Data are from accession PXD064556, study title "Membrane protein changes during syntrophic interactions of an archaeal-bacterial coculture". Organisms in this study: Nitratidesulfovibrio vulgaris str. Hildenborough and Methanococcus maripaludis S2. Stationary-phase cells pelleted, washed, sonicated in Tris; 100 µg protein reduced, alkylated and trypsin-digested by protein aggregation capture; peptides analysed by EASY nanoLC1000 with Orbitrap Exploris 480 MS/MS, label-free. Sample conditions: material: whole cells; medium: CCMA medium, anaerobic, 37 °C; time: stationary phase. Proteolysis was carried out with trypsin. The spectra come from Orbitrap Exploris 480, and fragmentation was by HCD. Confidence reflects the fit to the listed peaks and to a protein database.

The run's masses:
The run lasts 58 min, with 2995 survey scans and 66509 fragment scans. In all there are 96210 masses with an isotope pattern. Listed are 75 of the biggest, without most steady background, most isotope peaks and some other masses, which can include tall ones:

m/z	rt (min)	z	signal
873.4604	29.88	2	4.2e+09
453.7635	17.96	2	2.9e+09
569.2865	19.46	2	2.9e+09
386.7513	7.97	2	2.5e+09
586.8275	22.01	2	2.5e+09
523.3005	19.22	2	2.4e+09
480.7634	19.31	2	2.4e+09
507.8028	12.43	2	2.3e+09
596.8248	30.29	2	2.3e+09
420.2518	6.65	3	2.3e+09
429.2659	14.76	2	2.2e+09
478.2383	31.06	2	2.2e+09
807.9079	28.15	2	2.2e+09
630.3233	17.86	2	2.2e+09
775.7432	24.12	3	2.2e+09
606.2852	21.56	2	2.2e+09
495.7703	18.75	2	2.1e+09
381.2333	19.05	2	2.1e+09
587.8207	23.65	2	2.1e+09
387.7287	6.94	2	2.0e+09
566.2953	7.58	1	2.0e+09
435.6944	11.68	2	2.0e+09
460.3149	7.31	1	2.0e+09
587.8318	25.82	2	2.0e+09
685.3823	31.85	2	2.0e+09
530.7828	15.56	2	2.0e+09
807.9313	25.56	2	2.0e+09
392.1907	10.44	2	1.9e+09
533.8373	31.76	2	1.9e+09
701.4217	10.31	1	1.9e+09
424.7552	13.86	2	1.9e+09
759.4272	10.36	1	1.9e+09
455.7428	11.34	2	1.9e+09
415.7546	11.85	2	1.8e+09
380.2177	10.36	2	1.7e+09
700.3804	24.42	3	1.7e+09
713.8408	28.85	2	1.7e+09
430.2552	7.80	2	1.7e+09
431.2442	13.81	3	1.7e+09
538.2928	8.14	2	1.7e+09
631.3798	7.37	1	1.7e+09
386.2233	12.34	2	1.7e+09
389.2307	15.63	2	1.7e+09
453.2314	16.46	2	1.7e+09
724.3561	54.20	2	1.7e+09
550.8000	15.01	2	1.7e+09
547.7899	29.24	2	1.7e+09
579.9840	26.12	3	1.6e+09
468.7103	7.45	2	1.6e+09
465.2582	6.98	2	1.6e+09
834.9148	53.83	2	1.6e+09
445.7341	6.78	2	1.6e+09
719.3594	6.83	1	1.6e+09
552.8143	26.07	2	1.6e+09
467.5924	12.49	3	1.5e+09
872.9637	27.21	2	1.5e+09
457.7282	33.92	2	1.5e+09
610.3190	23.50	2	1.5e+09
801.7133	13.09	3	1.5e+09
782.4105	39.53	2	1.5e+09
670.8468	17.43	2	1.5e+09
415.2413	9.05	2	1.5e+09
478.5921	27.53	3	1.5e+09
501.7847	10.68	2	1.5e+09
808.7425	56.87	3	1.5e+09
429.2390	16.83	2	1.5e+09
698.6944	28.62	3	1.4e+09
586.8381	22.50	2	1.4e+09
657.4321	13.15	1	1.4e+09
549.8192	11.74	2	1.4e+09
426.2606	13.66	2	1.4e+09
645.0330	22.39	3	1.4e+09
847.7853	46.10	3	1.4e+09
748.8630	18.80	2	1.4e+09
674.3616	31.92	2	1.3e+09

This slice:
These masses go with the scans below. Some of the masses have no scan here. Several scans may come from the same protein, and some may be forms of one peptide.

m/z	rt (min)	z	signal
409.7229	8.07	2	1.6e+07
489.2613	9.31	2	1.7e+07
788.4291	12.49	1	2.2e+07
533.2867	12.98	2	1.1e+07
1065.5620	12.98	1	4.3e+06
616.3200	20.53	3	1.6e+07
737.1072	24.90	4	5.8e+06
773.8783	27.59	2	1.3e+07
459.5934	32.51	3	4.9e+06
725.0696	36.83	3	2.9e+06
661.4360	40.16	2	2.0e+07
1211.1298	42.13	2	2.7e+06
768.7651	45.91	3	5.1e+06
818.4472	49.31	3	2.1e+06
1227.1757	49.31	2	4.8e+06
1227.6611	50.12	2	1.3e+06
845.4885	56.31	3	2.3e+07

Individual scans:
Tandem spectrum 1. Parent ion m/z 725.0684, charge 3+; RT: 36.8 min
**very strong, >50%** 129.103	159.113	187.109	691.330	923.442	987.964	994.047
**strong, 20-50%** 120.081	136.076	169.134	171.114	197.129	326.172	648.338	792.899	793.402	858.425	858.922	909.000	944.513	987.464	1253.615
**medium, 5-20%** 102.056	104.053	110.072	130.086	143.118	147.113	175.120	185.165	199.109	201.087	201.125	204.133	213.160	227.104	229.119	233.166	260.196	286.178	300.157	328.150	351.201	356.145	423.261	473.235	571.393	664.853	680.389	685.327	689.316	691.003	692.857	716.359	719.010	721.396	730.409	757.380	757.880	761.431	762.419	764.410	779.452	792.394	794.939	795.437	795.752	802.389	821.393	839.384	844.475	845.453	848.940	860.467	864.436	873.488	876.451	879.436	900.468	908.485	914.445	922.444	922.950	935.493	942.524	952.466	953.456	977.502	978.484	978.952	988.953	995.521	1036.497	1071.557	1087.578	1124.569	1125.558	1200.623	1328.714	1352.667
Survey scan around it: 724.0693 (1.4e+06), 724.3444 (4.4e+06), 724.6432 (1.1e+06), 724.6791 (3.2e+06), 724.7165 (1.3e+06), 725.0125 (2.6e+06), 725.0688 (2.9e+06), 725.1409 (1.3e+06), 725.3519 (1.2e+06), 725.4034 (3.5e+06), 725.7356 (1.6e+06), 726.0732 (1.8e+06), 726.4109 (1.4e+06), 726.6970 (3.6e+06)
Matched peaks: y1+ (147.113); y2+ (260.196); y3+ (423.261); y5+ (680.389); y6+ (779.452); y7+ (942.524); y8+ (1071.557); y9+ (1200.623); y10+ (1328.714); y10++ (664.853); y11++ (721.396); y12++ (794.939); y13++ (844.475); y14++ (909.000); y15++ (944.513); y16++ (994.047); b2+ (187.109); b3+ (286.178); y1-H2O+ (129.103); y1-NH3+ (130.086); y14-NH3++ (900.468); y15-H2O++ (935.493); a2+ (159.113); internal VAE (300.157); imm. E (102.056); imm. F (120.081); imm. Y (136.076); y12++ isotope (795.437)
Rank 1: SVVAEVFLKEEYVEKYLK (confidence 0.99)

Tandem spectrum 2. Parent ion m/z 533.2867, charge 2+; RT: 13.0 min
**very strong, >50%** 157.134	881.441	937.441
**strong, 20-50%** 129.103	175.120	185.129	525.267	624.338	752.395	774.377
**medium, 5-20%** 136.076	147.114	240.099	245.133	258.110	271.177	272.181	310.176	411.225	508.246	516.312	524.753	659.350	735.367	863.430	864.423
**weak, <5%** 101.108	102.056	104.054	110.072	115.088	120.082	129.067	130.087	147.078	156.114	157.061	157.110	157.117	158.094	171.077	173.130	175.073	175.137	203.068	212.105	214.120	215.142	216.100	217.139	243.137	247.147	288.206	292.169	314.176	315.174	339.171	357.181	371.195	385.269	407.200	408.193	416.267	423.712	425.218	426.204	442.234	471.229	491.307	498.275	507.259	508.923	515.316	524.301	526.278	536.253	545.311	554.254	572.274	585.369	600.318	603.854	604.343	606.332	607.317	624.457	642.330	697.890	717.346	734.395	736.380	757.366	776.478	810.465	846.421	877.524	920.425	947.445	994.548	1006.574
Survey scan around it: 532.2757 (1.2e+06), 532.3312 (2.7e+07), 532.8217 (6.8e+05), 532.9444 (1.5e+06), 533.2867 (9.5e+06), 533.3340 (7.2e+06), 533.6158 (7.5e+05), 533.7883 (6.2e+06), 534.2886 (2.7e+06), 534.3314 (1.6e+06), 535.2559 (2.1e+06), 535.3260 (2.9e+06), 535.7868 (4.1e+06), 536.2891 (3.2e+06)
Matched peaks: y1+ (147.114); y2+ (310.176); y3+ (411.225); y4+ (525.267); y5+ (624.338); y6+ (752.395); y7+ (881.441); b2+ (185.129); b3+ (314.176); b4+ (442.234); y1-H2O+ (129.103); y1-NH3+ (130.087); y2-H2O+ (292.169); y4-H2O+ (507.259); y4-NH3+ (508.246); y5-H2O+ (606.332); y5-NH3+ (607.317); y6-H2O+ (734.395); y6-NH3+ (735.367); y7-H2O+ (863.430); y7-NH3+ (864.423); a2+ (157.134); internal VN (214.120); internal IE-CO (215.142); internal NT (216.100); internal EQ-H2O (240.099); internal IE (243.137); internal EQ (258.110); internal EQV-H2O (339.171); internal EQV (357.181); internal IEQ (371.195); imm. K (101.108); imm. E (102.056); imm. Y (136.076)
Rank 1: AIEQVNTYK (confidence 0.99)

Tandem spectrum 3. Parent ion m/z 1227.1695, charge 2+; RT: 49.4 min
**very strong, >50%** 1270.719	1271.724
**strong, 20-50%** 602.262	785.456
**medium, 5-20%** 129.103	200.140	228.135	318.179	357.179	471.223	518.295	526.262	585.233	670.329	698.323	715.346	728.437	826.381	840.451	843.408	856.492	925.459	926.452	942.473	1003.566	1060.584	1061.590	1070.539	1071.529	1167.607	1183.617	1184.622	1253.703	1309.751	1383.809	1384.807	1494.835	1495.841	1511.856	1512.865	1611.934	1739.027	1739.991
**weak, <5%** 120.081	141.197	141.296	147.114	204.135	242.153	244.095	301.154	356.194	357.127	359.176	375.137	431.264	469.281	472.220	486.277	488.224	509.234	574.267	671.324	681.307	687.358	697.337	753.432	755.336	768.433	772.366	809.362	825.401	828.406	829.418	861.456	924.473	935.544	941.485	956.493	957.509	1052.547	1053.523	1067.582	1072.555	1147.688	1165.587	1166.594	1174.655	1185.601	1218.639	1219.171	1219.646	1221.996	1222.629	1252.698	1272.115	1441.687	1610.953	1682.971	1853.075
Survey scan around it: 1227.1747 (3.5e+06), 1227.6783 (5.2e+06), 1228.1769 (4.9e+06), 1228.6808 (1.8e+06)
Matched peaks: y1+ (147.114); y2+ (204.135); y3+ (318.179); y4+ (431.264); y5+ (518.295); y7+ (728.437); y8+ (785.456); y9+ (856.492); y10+ (1003.566); y11+ (1060.584); y13+ (1270.719); y14+ (1383.809); y15+ (1511.856); y16+ (1610.953); b2+ (228.135); b3+ (357.179); b4+ (471.223); b5+ (602.262); b6+ (715.346); b7+ (772.366); b8+ (843.408); b9+ (942.473); b10+ (1070.539); b11+ (1183.617); y1-H2O+ (129.103); y3-NH3+ (301.154); y8-NH3+ (768.433); y13-H2O+ (1252.698); y13-NH3+ (1253.703); y15-NH3+ (1494.835); b5-NH3+ (585.233); b6-H2O+ (697.337); b6-NH3+ (698.323); b7-NH3+ (755.336); b8-H2O+ (825.401); b8-NH3+ (826.381); b9-H2O+ (924.473); b9-NH3+ (925.459); b10-NH3+ (1053.523); b11-NH3+ (1166.594); a2+ (200.140); a5+ (574.267); a6+ (687.358); internal QI (242.153); internal EN (244.095); internal GAVQ (356.194); internal ENM-H2O (357.127); internal NMI (359.176); internal ENM (375.137); internal PLGFA (486.277); imm. F (120.081); y11+ isotope (1061.590); b11+ isotope (1184.622); y13+ isotope (1271.724); y14+ isotope (1384.807); y15-NH3+ isotope (1495.841); y15+ isotope (1512.865)
Rank 1: NIENMIGAVQIPLGFAGPISINGK (confidence 0.99)

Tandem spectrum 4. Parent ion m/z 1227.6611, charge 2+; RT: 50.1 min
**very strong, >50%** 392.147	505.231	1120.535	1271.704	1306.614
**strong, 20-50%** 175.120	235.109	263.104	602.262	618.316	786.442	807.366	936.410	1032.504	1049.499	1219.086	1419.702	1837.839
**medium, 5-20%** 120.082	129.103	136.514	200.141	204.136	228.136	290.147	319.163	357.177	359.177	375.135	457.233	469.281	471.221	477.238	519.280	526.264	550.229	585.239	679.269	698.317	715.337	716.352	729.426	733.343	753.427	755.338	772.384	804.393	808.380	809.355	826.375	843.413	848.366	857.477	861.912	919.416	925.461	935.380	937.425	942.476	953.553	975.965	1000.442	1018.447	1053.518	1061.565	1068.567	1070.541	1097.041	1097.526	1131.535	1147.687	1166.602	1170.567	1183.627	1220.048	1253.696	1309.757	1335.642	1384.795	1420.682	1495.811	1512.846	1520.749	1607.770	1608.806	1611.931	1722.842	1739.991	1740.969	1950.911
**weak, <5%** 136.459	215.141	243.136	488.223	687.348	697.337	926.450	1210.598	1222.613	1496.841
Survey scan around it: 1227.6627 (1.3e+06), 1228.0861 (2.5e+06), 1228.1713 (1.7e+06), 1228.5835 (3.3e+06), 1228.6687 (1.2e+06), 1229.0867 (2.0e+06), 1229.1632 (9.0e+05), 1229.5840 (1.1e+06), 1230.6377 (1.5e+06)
Relative to scan 3, this peptide measures about 0.98 Da heavier. The peaks in common include scan 3's b5+, b6+, b7+, b8+, b9+, b10+, b11+ and y2+. Moved by the same mass: scan 3's y3+ to 319.163, y5+ to 519.280, y7+ to 729.426, y8+ to 786.442, y9+ to 857.477.
Matched peaks: y2+ (204.136); y3+ (319.163); y5+ (519.280); y7+ (729.426); y8+ (786.442); y9+ (857.477); y11+ (1061.565); y13+ (1271.704); y14+ (1384.795); y15+ (1512.846); y16+ (1611.931); y18+ (1739.991); b2+ (228.136); b3+ (357.177); b4+ (471.221); b5+ (602.262); b6+ (715.337); b7+ (772.384); b8+ (843.413); b9+ (942.476); b10+ (1070.541); b11+ (1183.627); y1-H2O+ (129.103); y13-H2O+ (1253.696); y15-NH3+ (1495.811); b5-NH3+ (585.239); b6-H2O+ (697.337); b6-NH3+ (698.317); b7-NH3+ (755.338); b8-NH3+ (826.375); b9-NH3+ (925.461); b10-NH3+ (1053.518); b11-NH3+ (1166.602); a2+ (200.141); internal NMI (359.177); internal ENM (375.135); internal IENM (488.223); imm. F (120.082)
Rank 1: NIENMIGAVQIPLGFAGPISIN[Deamidated]GK (confidence 0.99)

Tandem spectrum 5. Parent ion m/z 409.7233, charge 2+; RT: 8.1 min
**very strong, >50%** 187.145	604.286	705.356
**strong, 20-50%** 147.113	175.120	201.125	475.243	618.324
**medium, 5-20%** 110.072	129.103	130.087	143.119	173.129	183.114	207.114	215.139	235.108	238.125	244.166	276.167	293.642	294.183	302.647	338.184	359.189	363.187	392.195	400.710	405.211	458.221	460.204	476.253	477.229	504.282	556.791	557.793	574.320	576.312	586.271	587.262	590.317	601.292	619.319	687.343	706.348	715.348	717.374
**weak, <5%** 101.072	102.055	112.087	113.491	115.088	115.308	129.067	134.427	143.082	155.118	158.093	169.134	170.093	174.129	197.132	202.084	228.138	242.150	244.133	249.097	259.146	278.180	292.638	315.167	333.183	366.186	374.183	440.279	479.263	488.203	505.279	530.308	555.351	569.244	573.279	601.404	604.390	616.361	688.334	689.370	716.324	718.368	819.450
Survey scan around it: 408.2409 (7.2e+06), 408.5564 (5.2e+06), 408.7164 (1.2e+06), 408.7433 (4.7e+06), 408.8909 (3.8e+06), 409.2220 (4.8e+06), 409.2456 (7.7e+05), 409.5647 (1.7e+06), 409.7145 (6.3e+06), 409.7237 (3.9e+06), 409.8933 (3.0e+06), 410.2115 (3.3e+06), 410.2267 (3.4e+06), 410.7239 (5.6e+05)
Matched peaks: y1+ (175.120); y2+ (276.167); y3+ (405.211); y4+ (504.282); y5+ (618.324); y6+ (705.356); b2+ (201.125); b3+ (315.167); y1-NH3+ (158.093); y4-NH3++ (244.133); y5-NH3+ (601.292); y6-H2O+ (687.343); y6-NH3+ (688.334); b2-H2O+ (183.114); a2+ (173.129); imm. E (102.055); imm. R-NH3 (112.087)
Rank 1: LSNVETR (confidence 0.50); else ISNVETR (confidence 0.50)
Mass alone cannot separate the I and L versions.

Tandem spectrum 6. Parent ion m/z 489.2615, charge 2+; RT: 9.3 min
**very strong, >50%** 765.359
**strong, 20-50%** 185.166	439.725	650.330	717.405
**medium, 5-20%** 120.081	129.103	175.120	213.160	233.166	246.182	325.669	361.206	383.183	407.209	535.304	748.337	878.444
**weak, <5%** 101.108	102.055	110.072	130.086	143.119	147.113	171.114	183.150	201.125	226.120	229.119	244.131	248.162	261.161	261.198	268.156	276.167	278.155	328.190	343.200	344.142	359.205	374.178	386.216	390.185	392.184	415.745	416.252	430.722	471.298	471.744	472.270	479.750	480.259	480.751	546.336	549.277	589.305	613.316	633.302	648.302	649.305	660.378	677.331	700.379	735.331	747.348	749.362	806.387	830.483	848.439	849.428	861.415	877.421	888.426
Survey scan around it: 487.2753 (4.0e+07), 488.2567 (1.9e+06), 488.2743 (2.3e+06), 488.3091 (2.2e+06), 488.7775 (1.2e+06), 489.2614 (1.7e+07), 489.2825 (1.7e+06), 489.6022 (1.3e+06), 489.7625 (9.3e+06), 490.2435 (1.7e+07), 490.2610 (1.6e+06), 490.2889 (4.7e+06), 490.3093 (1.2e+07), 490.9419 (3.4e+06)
Matched peaks: y1+ (175.120); y2+ (276.167); y3+ (407.209); y4+ (535.304); y4++ (268.156); y5+ (650.330); y5++ (325.669); y6+ (765.359); y6++ (383.183); y7+ (878.444); y7++ (439.725); b2+ (213.160); b3+ (328.190); y3-NH3+ (390.185); y5-NH3+ (633.302); y6-H2O+ (747.348); y6-NH3+ (748.337); y6-H2O++ (374.178); y7-NH3+ (861.415); y7-H2O++ (430.722); a2+ (185.166); prec-H2O++ (480.259); prec-NH3++ (480.751); internal ID-CO (201.125); internal ID (229.119); internal DK (244.131); imm. K (101.108)
Rank 1: VIDDKMTR (confidence 0.99)
Probable second peptide in the scan: FIGNGVSRK, charge 2, m/z 489.28; its peaks: y1+ (147.113); b2+ (261.161); y5+ (546.336); y6+ (660.378); y7+ (717.405); y8+ (830.483)

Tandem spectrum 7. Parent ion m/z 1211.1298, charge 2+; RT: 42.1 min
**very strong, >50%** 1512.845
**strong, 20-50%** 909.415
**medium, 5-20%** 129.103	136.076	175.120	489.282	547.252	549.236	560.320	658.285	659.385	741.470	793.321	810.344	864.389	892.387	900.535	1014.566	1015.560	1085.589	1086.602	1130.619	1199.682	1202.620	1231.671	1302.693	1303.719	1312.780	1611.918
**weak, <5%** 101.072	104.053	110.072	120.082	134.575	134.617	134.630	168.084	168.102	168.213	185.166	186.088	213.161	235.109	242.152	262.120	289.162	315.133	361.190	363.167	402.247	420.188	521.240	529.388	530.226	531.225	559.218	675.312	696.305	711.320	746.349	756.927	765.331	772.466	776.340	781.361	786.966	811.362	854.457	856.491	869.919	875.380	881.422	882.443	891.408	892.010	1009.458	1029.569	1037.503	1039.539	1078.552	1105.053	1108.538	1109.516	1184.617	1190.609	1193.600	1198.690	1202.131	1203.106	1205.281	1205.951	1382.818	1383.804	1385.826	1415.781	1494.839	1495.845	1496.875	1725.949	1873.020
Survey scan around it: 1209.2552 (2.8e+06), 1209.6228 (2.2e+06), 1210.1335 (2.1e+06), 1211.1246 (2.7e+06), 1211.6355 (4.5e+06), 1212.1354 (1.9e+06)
Matched peaks: y1+ (175.120); y2+ (289.162); y3+ (402.247); y4+ (489.282); y5+ (560.320); y6+ (659.385); y7+ (772.466); y9+ (900.535); y10+ (1029.569); y11+ (1130.619); y12+ (1231.671); y13+ (1302.693); y14+ (1415.781); y15+ (1512.845); y15++ (756.927); y16+ (1611.918); y17+ (1725.949); y18+ (1873.020); b2+ (235.109); b3+ (363.167); b4+ (420.188); b5+ (549.236); b6+ (696.305); b7+ (810.344); b8+ (909.415); y15-H2O+ (1494.839); b5-H2O+ (531.225); b7-NH3+ (793.321); b8-H2O+ (891.408); b8-NH3+ (892.387); a5+ (521.240); a8+ (881.422); prec-H2O++ (1202.131); prec-NH3++ (1202.620); internal QG (186.088); internal GAL (242.152); internal FN (262.120); internal QGE (315.133); internal FNV (361.190); imm. Q (101.072); imm. F (120.082); imm. Y (136.076); y15-H2O+ isotope (1495.845)
Rank 1: YAQGEFNVPLATTEGALVASINR (confidence 0.99)
Probable second peptide in the scan: VIMGYDDELALLAGTDPDILKR, charge 2, m/z 1209.64; its peaks: b2+ (213.161); y4+ (529.388); y6+ (741.470); y7+ (856.491); y9+ (1014.566); y11+ (1198.690)

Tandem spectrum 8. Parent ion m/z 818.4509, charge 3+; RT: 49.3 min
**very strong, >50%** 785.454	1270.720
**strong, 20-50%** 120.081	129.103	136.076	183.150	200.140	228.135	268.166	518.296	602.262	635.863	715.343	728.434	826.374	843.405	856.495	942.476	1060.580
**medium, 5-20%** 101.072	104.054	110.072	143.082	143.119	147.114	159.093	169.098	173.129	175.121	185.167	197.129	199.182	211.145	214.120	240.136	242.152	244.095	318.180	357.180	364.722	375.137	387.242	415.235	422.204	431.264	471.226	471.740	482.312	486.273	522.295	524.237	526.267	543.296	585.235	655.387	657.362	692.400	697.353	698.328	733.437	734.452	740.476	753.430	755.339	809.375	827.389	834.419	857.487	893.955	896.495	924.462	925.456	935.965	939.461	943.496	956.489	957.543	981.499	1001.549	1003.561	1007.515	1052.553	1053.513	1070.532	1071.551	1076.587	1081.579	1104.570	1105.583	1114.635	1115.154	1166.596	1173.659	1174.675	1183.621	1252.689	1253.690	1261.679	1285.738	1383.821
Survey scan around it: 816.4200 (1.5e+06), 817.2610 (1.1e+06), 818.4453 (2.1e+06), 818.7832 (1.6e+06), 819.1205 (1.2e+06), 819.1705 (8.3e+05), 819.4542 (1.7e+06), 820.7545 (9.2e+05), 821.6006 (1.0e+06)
Same neutral mass as scan 3, in a different charge state and at about the same time. Recurring here: scan 3's y5+, y7+, y8+, y9+, y10+, y11+, y13+ and y14+.
Matched peaks: y1+ (147.114); y3+ (318.180); y4+ (431.264); y5+ (518.296); y7+ (728.434); y7++ (364.722); y8+ (785.454); y9+ (856.495); y10+ (1003.561); y11+ (1060.580); y12+ (1173.659); y13+ (1270.720); y13++ (635.863); y14+ (1383.821); y14++ (692.400); b2+ (228.135); b3+ (357.180); b4+ (471.226); b5+ (602.262); b6+ (715.343); b8+ (843.405); b9+ (942.476); b10+ (1070.532); b11+ (1183.621); y1-H2O+ (129.103); y13-NH3+ (1253.690); b5-NH3+ (585.235); b6-NH3+ (698.328); b7-NH3+ (755.339); b8-NH3+ (826.374); b9-H2O+ (924.462); b9-NH3+ (925.456); b10-NH3+ (1053.513); b11-NH3+ (1166.596); a2+ (200.140); internal IP-CO (183.150); internal IP (211.145); internal QI (242.152); internal EN (244.095); internal PLG (268.166); internal ENM (375.137); internal PLGF (415.235); internal PLGFA (486.273); internal PLGFAG (543.296); imm. Q (101.072); imm. M (104.054); imm. F (120.081)
Rank 1: NIENMIGAVQIPLGFAGPISINGK (confidence 0.99)

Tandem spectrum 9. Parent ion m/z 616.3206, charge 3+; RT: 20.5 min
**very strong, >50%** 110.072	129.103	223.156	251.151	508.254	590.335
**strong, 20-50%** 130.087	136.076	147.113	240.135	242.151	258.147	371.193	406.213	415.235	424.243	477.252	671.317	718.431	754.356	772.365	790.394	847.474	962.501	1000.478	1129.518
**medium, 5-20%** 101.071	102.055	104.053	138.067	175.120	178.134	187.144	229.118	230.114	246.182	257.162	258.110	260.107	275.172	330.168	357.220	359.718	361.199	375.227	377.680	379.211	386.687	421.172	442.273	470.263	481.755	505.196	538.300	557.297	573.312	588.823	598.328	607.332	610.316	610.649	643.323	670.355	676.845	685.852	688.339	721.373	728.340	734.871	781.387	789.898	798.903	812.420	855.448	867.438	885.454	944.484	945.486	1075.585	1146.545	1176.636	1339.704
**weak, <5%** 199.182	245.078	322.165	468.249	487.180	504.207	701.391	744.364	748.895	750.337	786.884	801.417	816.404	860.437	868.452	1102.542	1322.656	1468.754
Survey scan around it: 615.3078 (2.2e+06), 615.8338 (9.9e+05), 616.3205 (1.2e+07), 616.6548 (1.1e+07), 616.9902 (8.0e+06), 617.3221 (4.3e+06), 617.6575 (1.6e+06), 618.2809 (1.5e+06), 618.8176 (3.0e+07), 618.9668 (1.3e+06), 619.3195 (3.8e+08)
Matched peaks: y1+ (147.113); y2+ (275.172); y3+ (406.213); y4+ (477.252); y5+ (590.335); y6+ (718.431); y6++ (359.718); y7+ (847.474); y7++ (424.243); y8+ (962.501); y8++ (481.755); y9+ (1075.585); y9++ (538.300); y10+ (1176.636); y10++ (588.823); y11+ (1339.704); y11++ (670.355); y12+ (1468.754); y12++ (734.871); y13++ (798.903); y14++ (855.448); b2+ (251.151); b3+ (379.211); b4+ (508.254); b5+ (671.317); b6+ (772.365); b6++ (386.687); b7+ (885.454); b8+ (1000.478); b9+ (1129.518); b11++ (685.852); b12++ (721.373); y1-H2O+ (129.103); y1-NH3+ (130.087); y2-H2O+ (257.162); y2-NH3+ (258.147); y5-NH3+ (573.312); y7-H2O++ (415.235); y8-H2O+ (944.484); y13-H2O++ (789.898); y13-NH3++ (790.394); b3-H2O+ (361.199); b6-H2O+ (754.356); b6-H2O++ (377.680); b7-H2O+ (867.438); b11-H2O++ (676.845); a2+ (223.156); a5+ (643.323); prec-H2O+++ (610.316); prec-NH3+++ (610.649); internal LD (229.118); internal QE-CO (230.114); internal IQ (242.151); internal DE (245.078); internal QE (258.110); internal MQ (260.107); internal TLD (330.168); internal IQE (371.193); internal QEY (421.172); imm. Q (101.071); imm. E (102.055); imm. M (104.053); imm. H (110.072); imm. Y (136.076)
Rank 1: HIQEYTLDEKLAMQK (confidence 0.50); else HIQEYTIDEKLAMQK (confidence 0.50)
Mass alone cannot separate the I and L versions.

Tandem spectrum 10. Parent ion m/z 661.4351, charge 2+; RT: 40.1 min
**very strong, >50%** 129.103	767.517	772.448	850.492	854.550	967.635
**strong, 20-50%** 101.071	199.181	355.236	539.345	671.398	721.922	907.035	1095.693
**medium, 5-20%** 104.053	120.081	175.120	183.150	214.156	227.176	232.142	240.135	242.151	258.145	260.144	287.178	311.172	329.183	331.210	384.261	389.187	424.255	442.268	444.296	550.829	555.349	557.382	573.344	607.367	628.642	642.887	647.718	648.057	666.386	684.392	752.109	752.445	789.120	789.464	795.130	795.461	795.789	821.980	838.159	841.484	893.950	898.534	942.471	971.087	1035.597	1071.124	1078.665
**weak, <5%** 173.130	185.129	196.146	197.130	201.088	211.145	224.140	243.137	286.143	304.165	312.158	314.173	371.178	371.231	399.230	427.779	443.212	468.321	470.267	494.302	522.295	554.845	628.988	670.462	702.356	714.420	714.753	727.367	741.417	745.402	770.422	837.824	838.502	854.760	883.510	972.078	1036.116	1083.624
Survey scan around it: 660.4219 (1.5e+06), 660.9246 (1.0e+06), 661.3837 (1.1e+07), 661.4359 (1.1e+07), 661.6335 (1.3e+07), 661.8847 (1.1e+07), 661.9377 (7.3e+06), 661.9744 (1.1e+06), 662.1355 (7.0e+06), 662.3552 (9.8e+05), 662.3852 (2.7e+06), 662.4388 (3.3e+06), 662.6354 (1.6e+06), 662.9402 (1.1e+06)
Matched peaks: y1+ (175.120); y2+ (232.142); y3+ (331.210); y4+ (444.296); y5+ (557.382); y6+ (670.462); y7+ (767.517); y7++ (384.261); y8+ (854.550); y8++ (427.779); y9+ (967.635); y10+ (1095.693); b2+ (227.176); b3+ (355.236); b4+ (468.321); b5+ (555.349); y10-NH3+ (1078.665); y10-H2O++ (539.345); a2+ (199.181); internal QIS-H2O (311.172); internal QIS (329.183); internal IQIS (442.268); imm. Q (101.071)
Rank 1: LIQISPILIVGR (confidence 0.99)

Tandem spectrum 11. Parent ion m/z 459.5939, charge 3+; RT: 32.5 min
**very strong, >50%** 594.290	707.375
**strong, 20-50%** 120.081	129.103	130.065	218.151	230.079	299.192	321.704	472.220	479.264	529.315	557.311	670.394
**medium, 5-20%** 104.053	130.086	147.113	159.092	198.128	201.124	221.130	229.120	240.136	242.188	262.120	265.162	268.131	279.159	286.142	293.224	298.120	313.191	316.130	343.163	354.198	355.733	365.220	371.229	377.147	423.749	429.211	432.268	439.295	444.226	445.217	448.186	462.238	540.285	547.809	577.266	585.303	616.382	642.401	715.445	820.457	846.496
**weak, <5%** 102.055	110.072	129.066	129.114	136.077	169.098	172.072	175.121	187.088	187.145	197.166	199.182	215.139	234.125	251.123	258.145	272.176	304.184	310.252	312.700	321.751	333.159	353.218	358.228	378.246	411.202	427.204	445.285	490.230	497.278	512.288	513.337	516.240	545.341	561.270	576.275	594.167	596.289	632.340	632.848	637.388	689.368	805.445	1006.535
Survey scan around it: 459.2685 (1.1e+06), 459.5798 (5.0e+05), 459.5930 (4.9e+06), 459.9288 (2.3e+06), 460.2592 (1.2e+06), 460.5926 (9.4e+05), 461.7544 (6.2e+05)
Matched peaks: y1+ (147.113); y2+ (218.151); y3+ (365.220); y4+ (479.264); y4++ (240.136); y5+ (594.290); y6+ (707.375); y7+ (820.457); y8+ (1006.535); y10++ (632.340); b2+ (242.188); b3+ (371.229); b4+ (557.311); b4++ (279.159); b5+ (670.394); y1-H2O+ (129.103); y1-NH3+ (130.086); y2-NH3+ (201.124); y4-NH3+ (462.238); y5-H2O+ (576.275); y5-NH3+ (577.266); y6-H2O+ (689.368); b3-H2O+ (353.218); b3-NH3+ (354.198); b4-NH3+ (540.285); a4+ (529.315); a5+ (642.401); internal LD (229.120); internal DN (230.079); internal NF-CO (234.125); internal KE (258.145); internal NF (262.120); internal EW-H2O (298.120); internal EW (316.130); internal NFA (333.159); internal LDN (343.163); internal DNF (377.147); internal KEW (444.226); internal DNFA (448.186); internal LDNF (490.230); imm. E (102.055); imm. F (120.081); imm. W (159.092)
Rank 1: LKEWILDNFAK (confidence 0.99)

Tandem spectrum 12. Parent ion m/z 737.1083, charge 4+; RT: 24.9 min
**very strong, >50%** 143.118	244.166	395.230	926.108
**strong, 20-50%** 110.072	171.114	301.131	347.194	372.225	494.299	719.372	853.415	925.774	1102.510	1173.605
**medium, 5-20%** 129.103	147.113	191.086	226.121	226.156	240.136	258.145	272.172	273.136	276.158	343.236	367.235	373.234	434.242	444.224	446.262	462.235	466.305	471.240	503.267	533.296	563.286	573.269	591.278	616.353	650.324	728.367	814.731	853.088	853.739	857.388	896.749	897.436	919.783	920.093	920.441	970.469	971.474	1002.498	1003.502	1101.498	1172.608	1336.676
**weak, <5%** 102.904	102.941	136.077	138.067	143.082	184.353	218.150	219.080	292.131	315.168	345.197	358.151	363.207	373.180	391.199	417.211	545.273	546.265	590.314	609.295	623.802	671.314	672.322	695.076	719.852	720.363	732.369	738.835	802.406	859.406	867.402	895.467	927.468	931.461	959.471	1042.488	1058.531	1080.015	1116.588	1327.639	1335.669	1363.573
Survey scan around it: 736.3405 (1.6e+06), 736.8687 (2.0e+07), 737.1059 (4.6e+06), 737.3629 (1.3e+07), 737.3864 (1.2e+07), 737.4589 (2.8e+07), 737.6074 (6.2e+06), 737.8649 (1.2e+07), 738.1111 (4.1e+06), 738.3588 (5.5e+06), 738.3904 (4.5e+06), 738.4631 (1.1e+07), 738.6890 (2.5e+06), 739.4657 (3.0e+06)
Matched peaks: none made
Rank 1: no confident match
Several fragments fit a peptide of similar m/z: HYGLAEADLMPGAK, charge 2, m/z 736.87; its peaks: y1+ (147.113); y2+ (218.150); b2+ (301.131); b3+ (358.151); y4+ (372.225); y5+ (503.267); b6+ (671.314); y9+ (931.461); b9+ (970.469); y10+ (1002.498); b10+ (1101.498); y13+ (1335.669)

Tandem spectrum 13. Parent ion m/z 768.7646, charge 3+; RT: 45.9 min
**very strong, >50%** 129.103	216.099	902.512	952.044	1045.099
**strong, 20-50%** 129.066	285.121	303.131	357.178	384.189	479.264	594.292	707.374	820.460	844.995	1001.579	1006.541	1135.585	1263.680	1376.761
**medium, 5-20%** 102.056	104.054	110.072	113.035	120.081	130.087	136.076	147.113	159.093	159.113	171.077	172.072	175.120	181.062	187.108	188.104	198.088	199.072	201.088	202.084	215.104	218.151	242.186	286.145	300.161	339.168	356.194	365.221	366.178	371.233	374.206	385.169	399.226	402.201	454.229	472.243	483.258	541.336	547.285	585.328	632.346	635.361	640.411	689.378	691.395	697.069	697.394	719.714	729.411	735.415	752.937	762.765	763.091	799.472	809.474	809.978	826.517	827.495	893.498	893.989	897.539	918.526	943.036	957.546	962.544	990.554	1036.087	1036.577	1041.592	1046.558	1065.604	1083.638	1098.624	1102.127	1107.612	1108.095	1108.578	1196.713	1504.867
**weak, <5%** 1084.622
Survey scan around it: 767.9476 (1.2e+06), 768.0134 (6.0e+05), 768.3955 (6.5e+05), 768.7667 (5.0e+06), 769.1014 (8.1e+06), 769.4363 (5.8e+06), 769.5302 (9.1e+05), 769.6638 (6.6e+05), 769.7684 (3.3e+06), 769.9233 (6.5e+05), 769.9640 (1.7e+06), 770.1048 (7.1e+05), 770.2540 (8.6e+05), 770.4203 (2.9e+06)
Relative to scan 11, the neutral mass is about 927.51 Da heavier. Recurring here: scan 11's y2+, y3+, y4+, y5+, y6+, y7+, y8+ and y10++.
Matched peaks: y1+ (147.113); y2+ (218.151); y3+ (365.221); y4+ (479.264); y5+ (594.292); y6+ (707.374); y7+ (820.460); y8+ (1006.541); y9+ (1135.585); y10+ (1263.680); y10++ (632.346); y11+ (1376.761); y12+ (1504.867); y12++ (752.937); y13++ (809.474); y14++ (844.995); y15++ (902.512); y16++ (952.044); y17++ (1001.579); y18++ (1045.099); y18+++ (697.069); b2+ (216.099); b3+ (303.131); b4+ (402.201); b10+ (1041.592); y1-H2O+ (129.103); y1-NH3+ (130.087); y15-H2O++ (893.498); y15-NH3++ (893.989); y16-H2O++ (943.036); y18-H2O++ (1036.087); y18-NH3++ (1036.577); b2-H2O+ (198.088); b2-NH3+ (199.072); b3-H2O+ (285.121); b4-H2O+ (384.189); b5-H2O+ (483.258); a2+ (188.104); a4+ (374.206); prec-H2O+++ (762.765); prec-NH3+++ (763.091); internal SV-CO (159.113); internal SV (187.108); internal NS (202.084); internal VD (215.104); internal LK (242.186); internal LKE (371.233); internal VDAL (399.226); imm. E (102.056); imm. F (120.081); imm. W (159.093); y13++ isotope (809.978)
Rank 1: TNSVVDALKLKEWILDNFAK (confidence 0.99)

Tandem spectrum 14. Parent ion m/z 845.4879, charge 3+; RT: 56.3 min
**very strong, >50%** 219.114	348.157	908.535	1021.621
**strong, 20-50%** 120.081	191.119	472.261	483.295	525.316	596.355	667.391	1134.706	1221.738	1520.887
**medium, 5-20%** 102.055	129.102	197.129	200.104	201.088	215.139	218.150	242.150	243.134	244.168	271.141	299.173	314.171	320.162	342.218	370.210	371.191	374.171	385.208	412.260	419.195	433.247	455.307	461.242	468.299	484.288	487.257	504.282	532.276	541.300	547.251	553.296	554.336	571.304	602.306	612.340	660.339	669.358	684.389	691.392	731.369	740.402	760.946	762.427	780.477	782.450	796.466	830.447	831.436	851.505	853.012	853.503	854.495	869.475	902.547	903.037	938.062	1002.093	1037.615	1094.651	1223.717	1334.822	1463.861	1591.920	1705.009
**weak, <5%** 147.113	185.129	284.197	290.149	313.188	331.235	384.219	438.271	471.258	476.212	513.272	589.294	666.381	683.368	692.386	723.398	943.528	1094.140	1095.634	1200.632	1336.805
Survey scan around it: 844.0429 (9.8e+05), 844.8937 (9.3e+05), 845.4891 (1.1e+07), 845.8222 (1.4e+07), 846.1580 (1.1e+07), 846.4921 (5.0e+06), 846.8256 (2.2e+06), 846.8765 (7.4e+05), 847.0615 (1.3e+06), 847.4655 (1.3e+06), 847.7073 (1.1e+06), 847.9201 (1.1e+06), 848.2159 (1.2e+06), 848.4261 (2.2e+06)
Matched peaks: y1+ (147.113); y2+ (218.150); y3+ (331.235); y4+ (468.299); y5+ (525.316); y6+ (596.355); y7+ (667.391); y8+ (780.477); y10+ (908.535); y11+ (1021.621); y12+ (1134.706); y13+ (1221.738); y14+ (1334.822); y15+ (1463.861); y16+ (1520.887); y16++ (760.946); y17+ (1591.920); y17++ (796.466); y18+ (1705.009); y18++ (853.012); y19++ (902.547); y20++ (938.062); y22++ (1002.093); y23++ (1037.615); b2+ (219.114); b3+ (348.157); b4+ (461.242); b5+ (532.276); b7+ (660.339); b8+ (731.369); b9+ (830.447); b10+ (943.528); b13+ (1200.632); y1-H2O+ (129.102); a2+ (191.119); a3+ (320.162); a4+ (433.247); a5+ (504.282); internal IA (185.129); internal AGA (200.104); internal AE (201.088); internal EI-CO (215.139); internal IAG (242.150); internal EI (243.134); internal AGAA (271.141); internal AVL (284.197); internal GAAV (299.173); internal IAGA (313.188); internal AEI (314.171); internal EIAG (371.191); internal AEIA (385.208); imm. E (102.055); imm. F (120.081)
Rank 1: FAEIAGAAVLAGELSLIGALAAGHLAK (confidence 0.99)

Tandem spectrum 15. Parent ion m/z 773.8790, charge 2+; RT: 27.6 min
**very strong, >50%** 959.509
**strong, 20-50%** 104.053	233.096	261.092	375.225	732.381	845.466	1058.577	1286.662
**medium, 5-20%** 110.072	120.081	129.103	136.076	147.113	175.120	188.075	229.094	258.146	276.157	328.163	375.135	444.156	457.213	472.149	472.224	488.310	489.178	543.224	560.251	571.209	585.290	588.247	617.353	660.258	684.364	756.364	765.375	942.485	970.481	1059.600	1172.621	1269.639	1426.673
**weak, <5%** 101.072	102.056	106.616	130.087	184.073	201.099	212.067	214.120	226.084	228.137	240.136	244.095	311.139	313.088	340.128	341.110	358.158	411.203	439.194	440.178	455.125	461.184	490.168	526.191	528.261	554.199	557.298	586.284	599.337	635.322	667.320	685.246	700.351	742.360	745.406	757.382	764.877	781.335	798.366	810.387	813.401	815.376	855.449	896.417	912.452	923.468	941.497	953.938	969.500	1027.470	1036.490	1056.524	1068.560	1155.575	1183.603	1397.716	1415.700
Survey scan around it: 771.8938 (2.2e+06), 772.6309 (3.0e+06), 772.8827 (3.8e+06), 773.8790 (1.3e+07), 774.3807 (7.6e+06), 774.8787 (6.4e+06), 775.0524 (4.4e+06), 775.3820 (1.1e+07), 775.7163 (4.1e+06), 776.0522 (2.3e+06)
Matched peaks: y1+ (147.113); y2+ (276.157); y3+ (375.225); y4+ (488.310); y5+ (617.353); y6+ (732.381); y7+ (845.466); y8+ (959.509); y9+ (1058.577); y10+ (1172.621); y11+ (1286.662); y12+ (1415.700); b2+ (261.092); b3+ (375.135); b4+ (489.178); b5+ (588.247); b7+ (815.376); y1-H2O+ (129.103); y1-NH3+ (130.087); y2-H2O+ (258.146); y5-H2O+ (599.337); y8-H2O+ (941.497); y8-NH3+ (942.485); y11-NH3+ (1269.639); y11-NH3++ (635.322); b4-NH3+ (472.149); a2+ (233.096); a4+ (461.184); a5+ (560.251); prec-H2O++ (764.877); internal NN-CO (201.099); internal NV (214.120); internal EN-H2O (226.084); internal NI (228.137); internal NN (229.094); internal EN (244.095); internal NNV (328.163); imm. E (102.056); imm. M (104.053); prec-H2O++ isotope (765.375)
Rank 1: MENNVNIDEIVEK (confidence 0.99)

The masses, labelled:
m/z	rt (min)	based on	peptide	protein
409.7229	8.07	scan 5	LSNVETR (I or L uncertain)	hmgA
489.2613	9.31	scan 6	VIDDKMTR	hmgA
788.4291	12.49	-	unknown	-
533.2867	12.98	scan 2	AIEQVNTYK	hmgA
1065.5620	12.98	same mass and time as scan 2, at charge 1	AIEQVNTYK	hmgA
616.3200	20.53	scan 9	HIQEYTLDEKLAMQK (I or L uncertain)	hmgA
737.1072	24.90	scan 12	unknown	-
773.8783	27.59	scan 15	MENNVNIDEIVEK	hmgA
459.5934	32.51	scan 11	LKEWILDNFAK	hmgA
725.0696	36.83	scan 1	SVVAEVFLKEEYVEKYLK	hmgA
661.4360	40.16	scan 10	LIQISPILIVGR	hmgA
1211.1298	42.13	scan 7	YAQGEFNVPLATTEGALVASINR	hmgA
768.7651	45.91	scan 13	TNSVVDALKLKEWILDNFAK	hmgA
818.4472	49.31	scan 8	NIENMIGAVQIPLGFAGPISINGK	hmgA
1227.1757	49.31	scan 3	NIENMIGAVQIPLGFAGPISINGK	hmgA
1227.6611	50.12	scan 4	NIENMIGAVQIPLGFAGPISIN[Deamidated]GK	hmgA
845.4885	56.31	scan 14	FAEIAGAAVLAGELSLIGALAAGHLAK	hmgA

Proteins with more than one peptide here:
- Scans 1, 2, 3, 4, 5, 6, 7, 8, 9, 10, 11, 13, 14 and 15: 12 peptides of 3-hydroxy-3-methylglutaryl coenzyme A reductase (hmgA, Q6M131, Methanococcus maripaludis). These scans cover residues 1-13, 44-112, 127-134, 140-159, 173-184, 252-269, 274-282 and 375-401 of its 408 residues.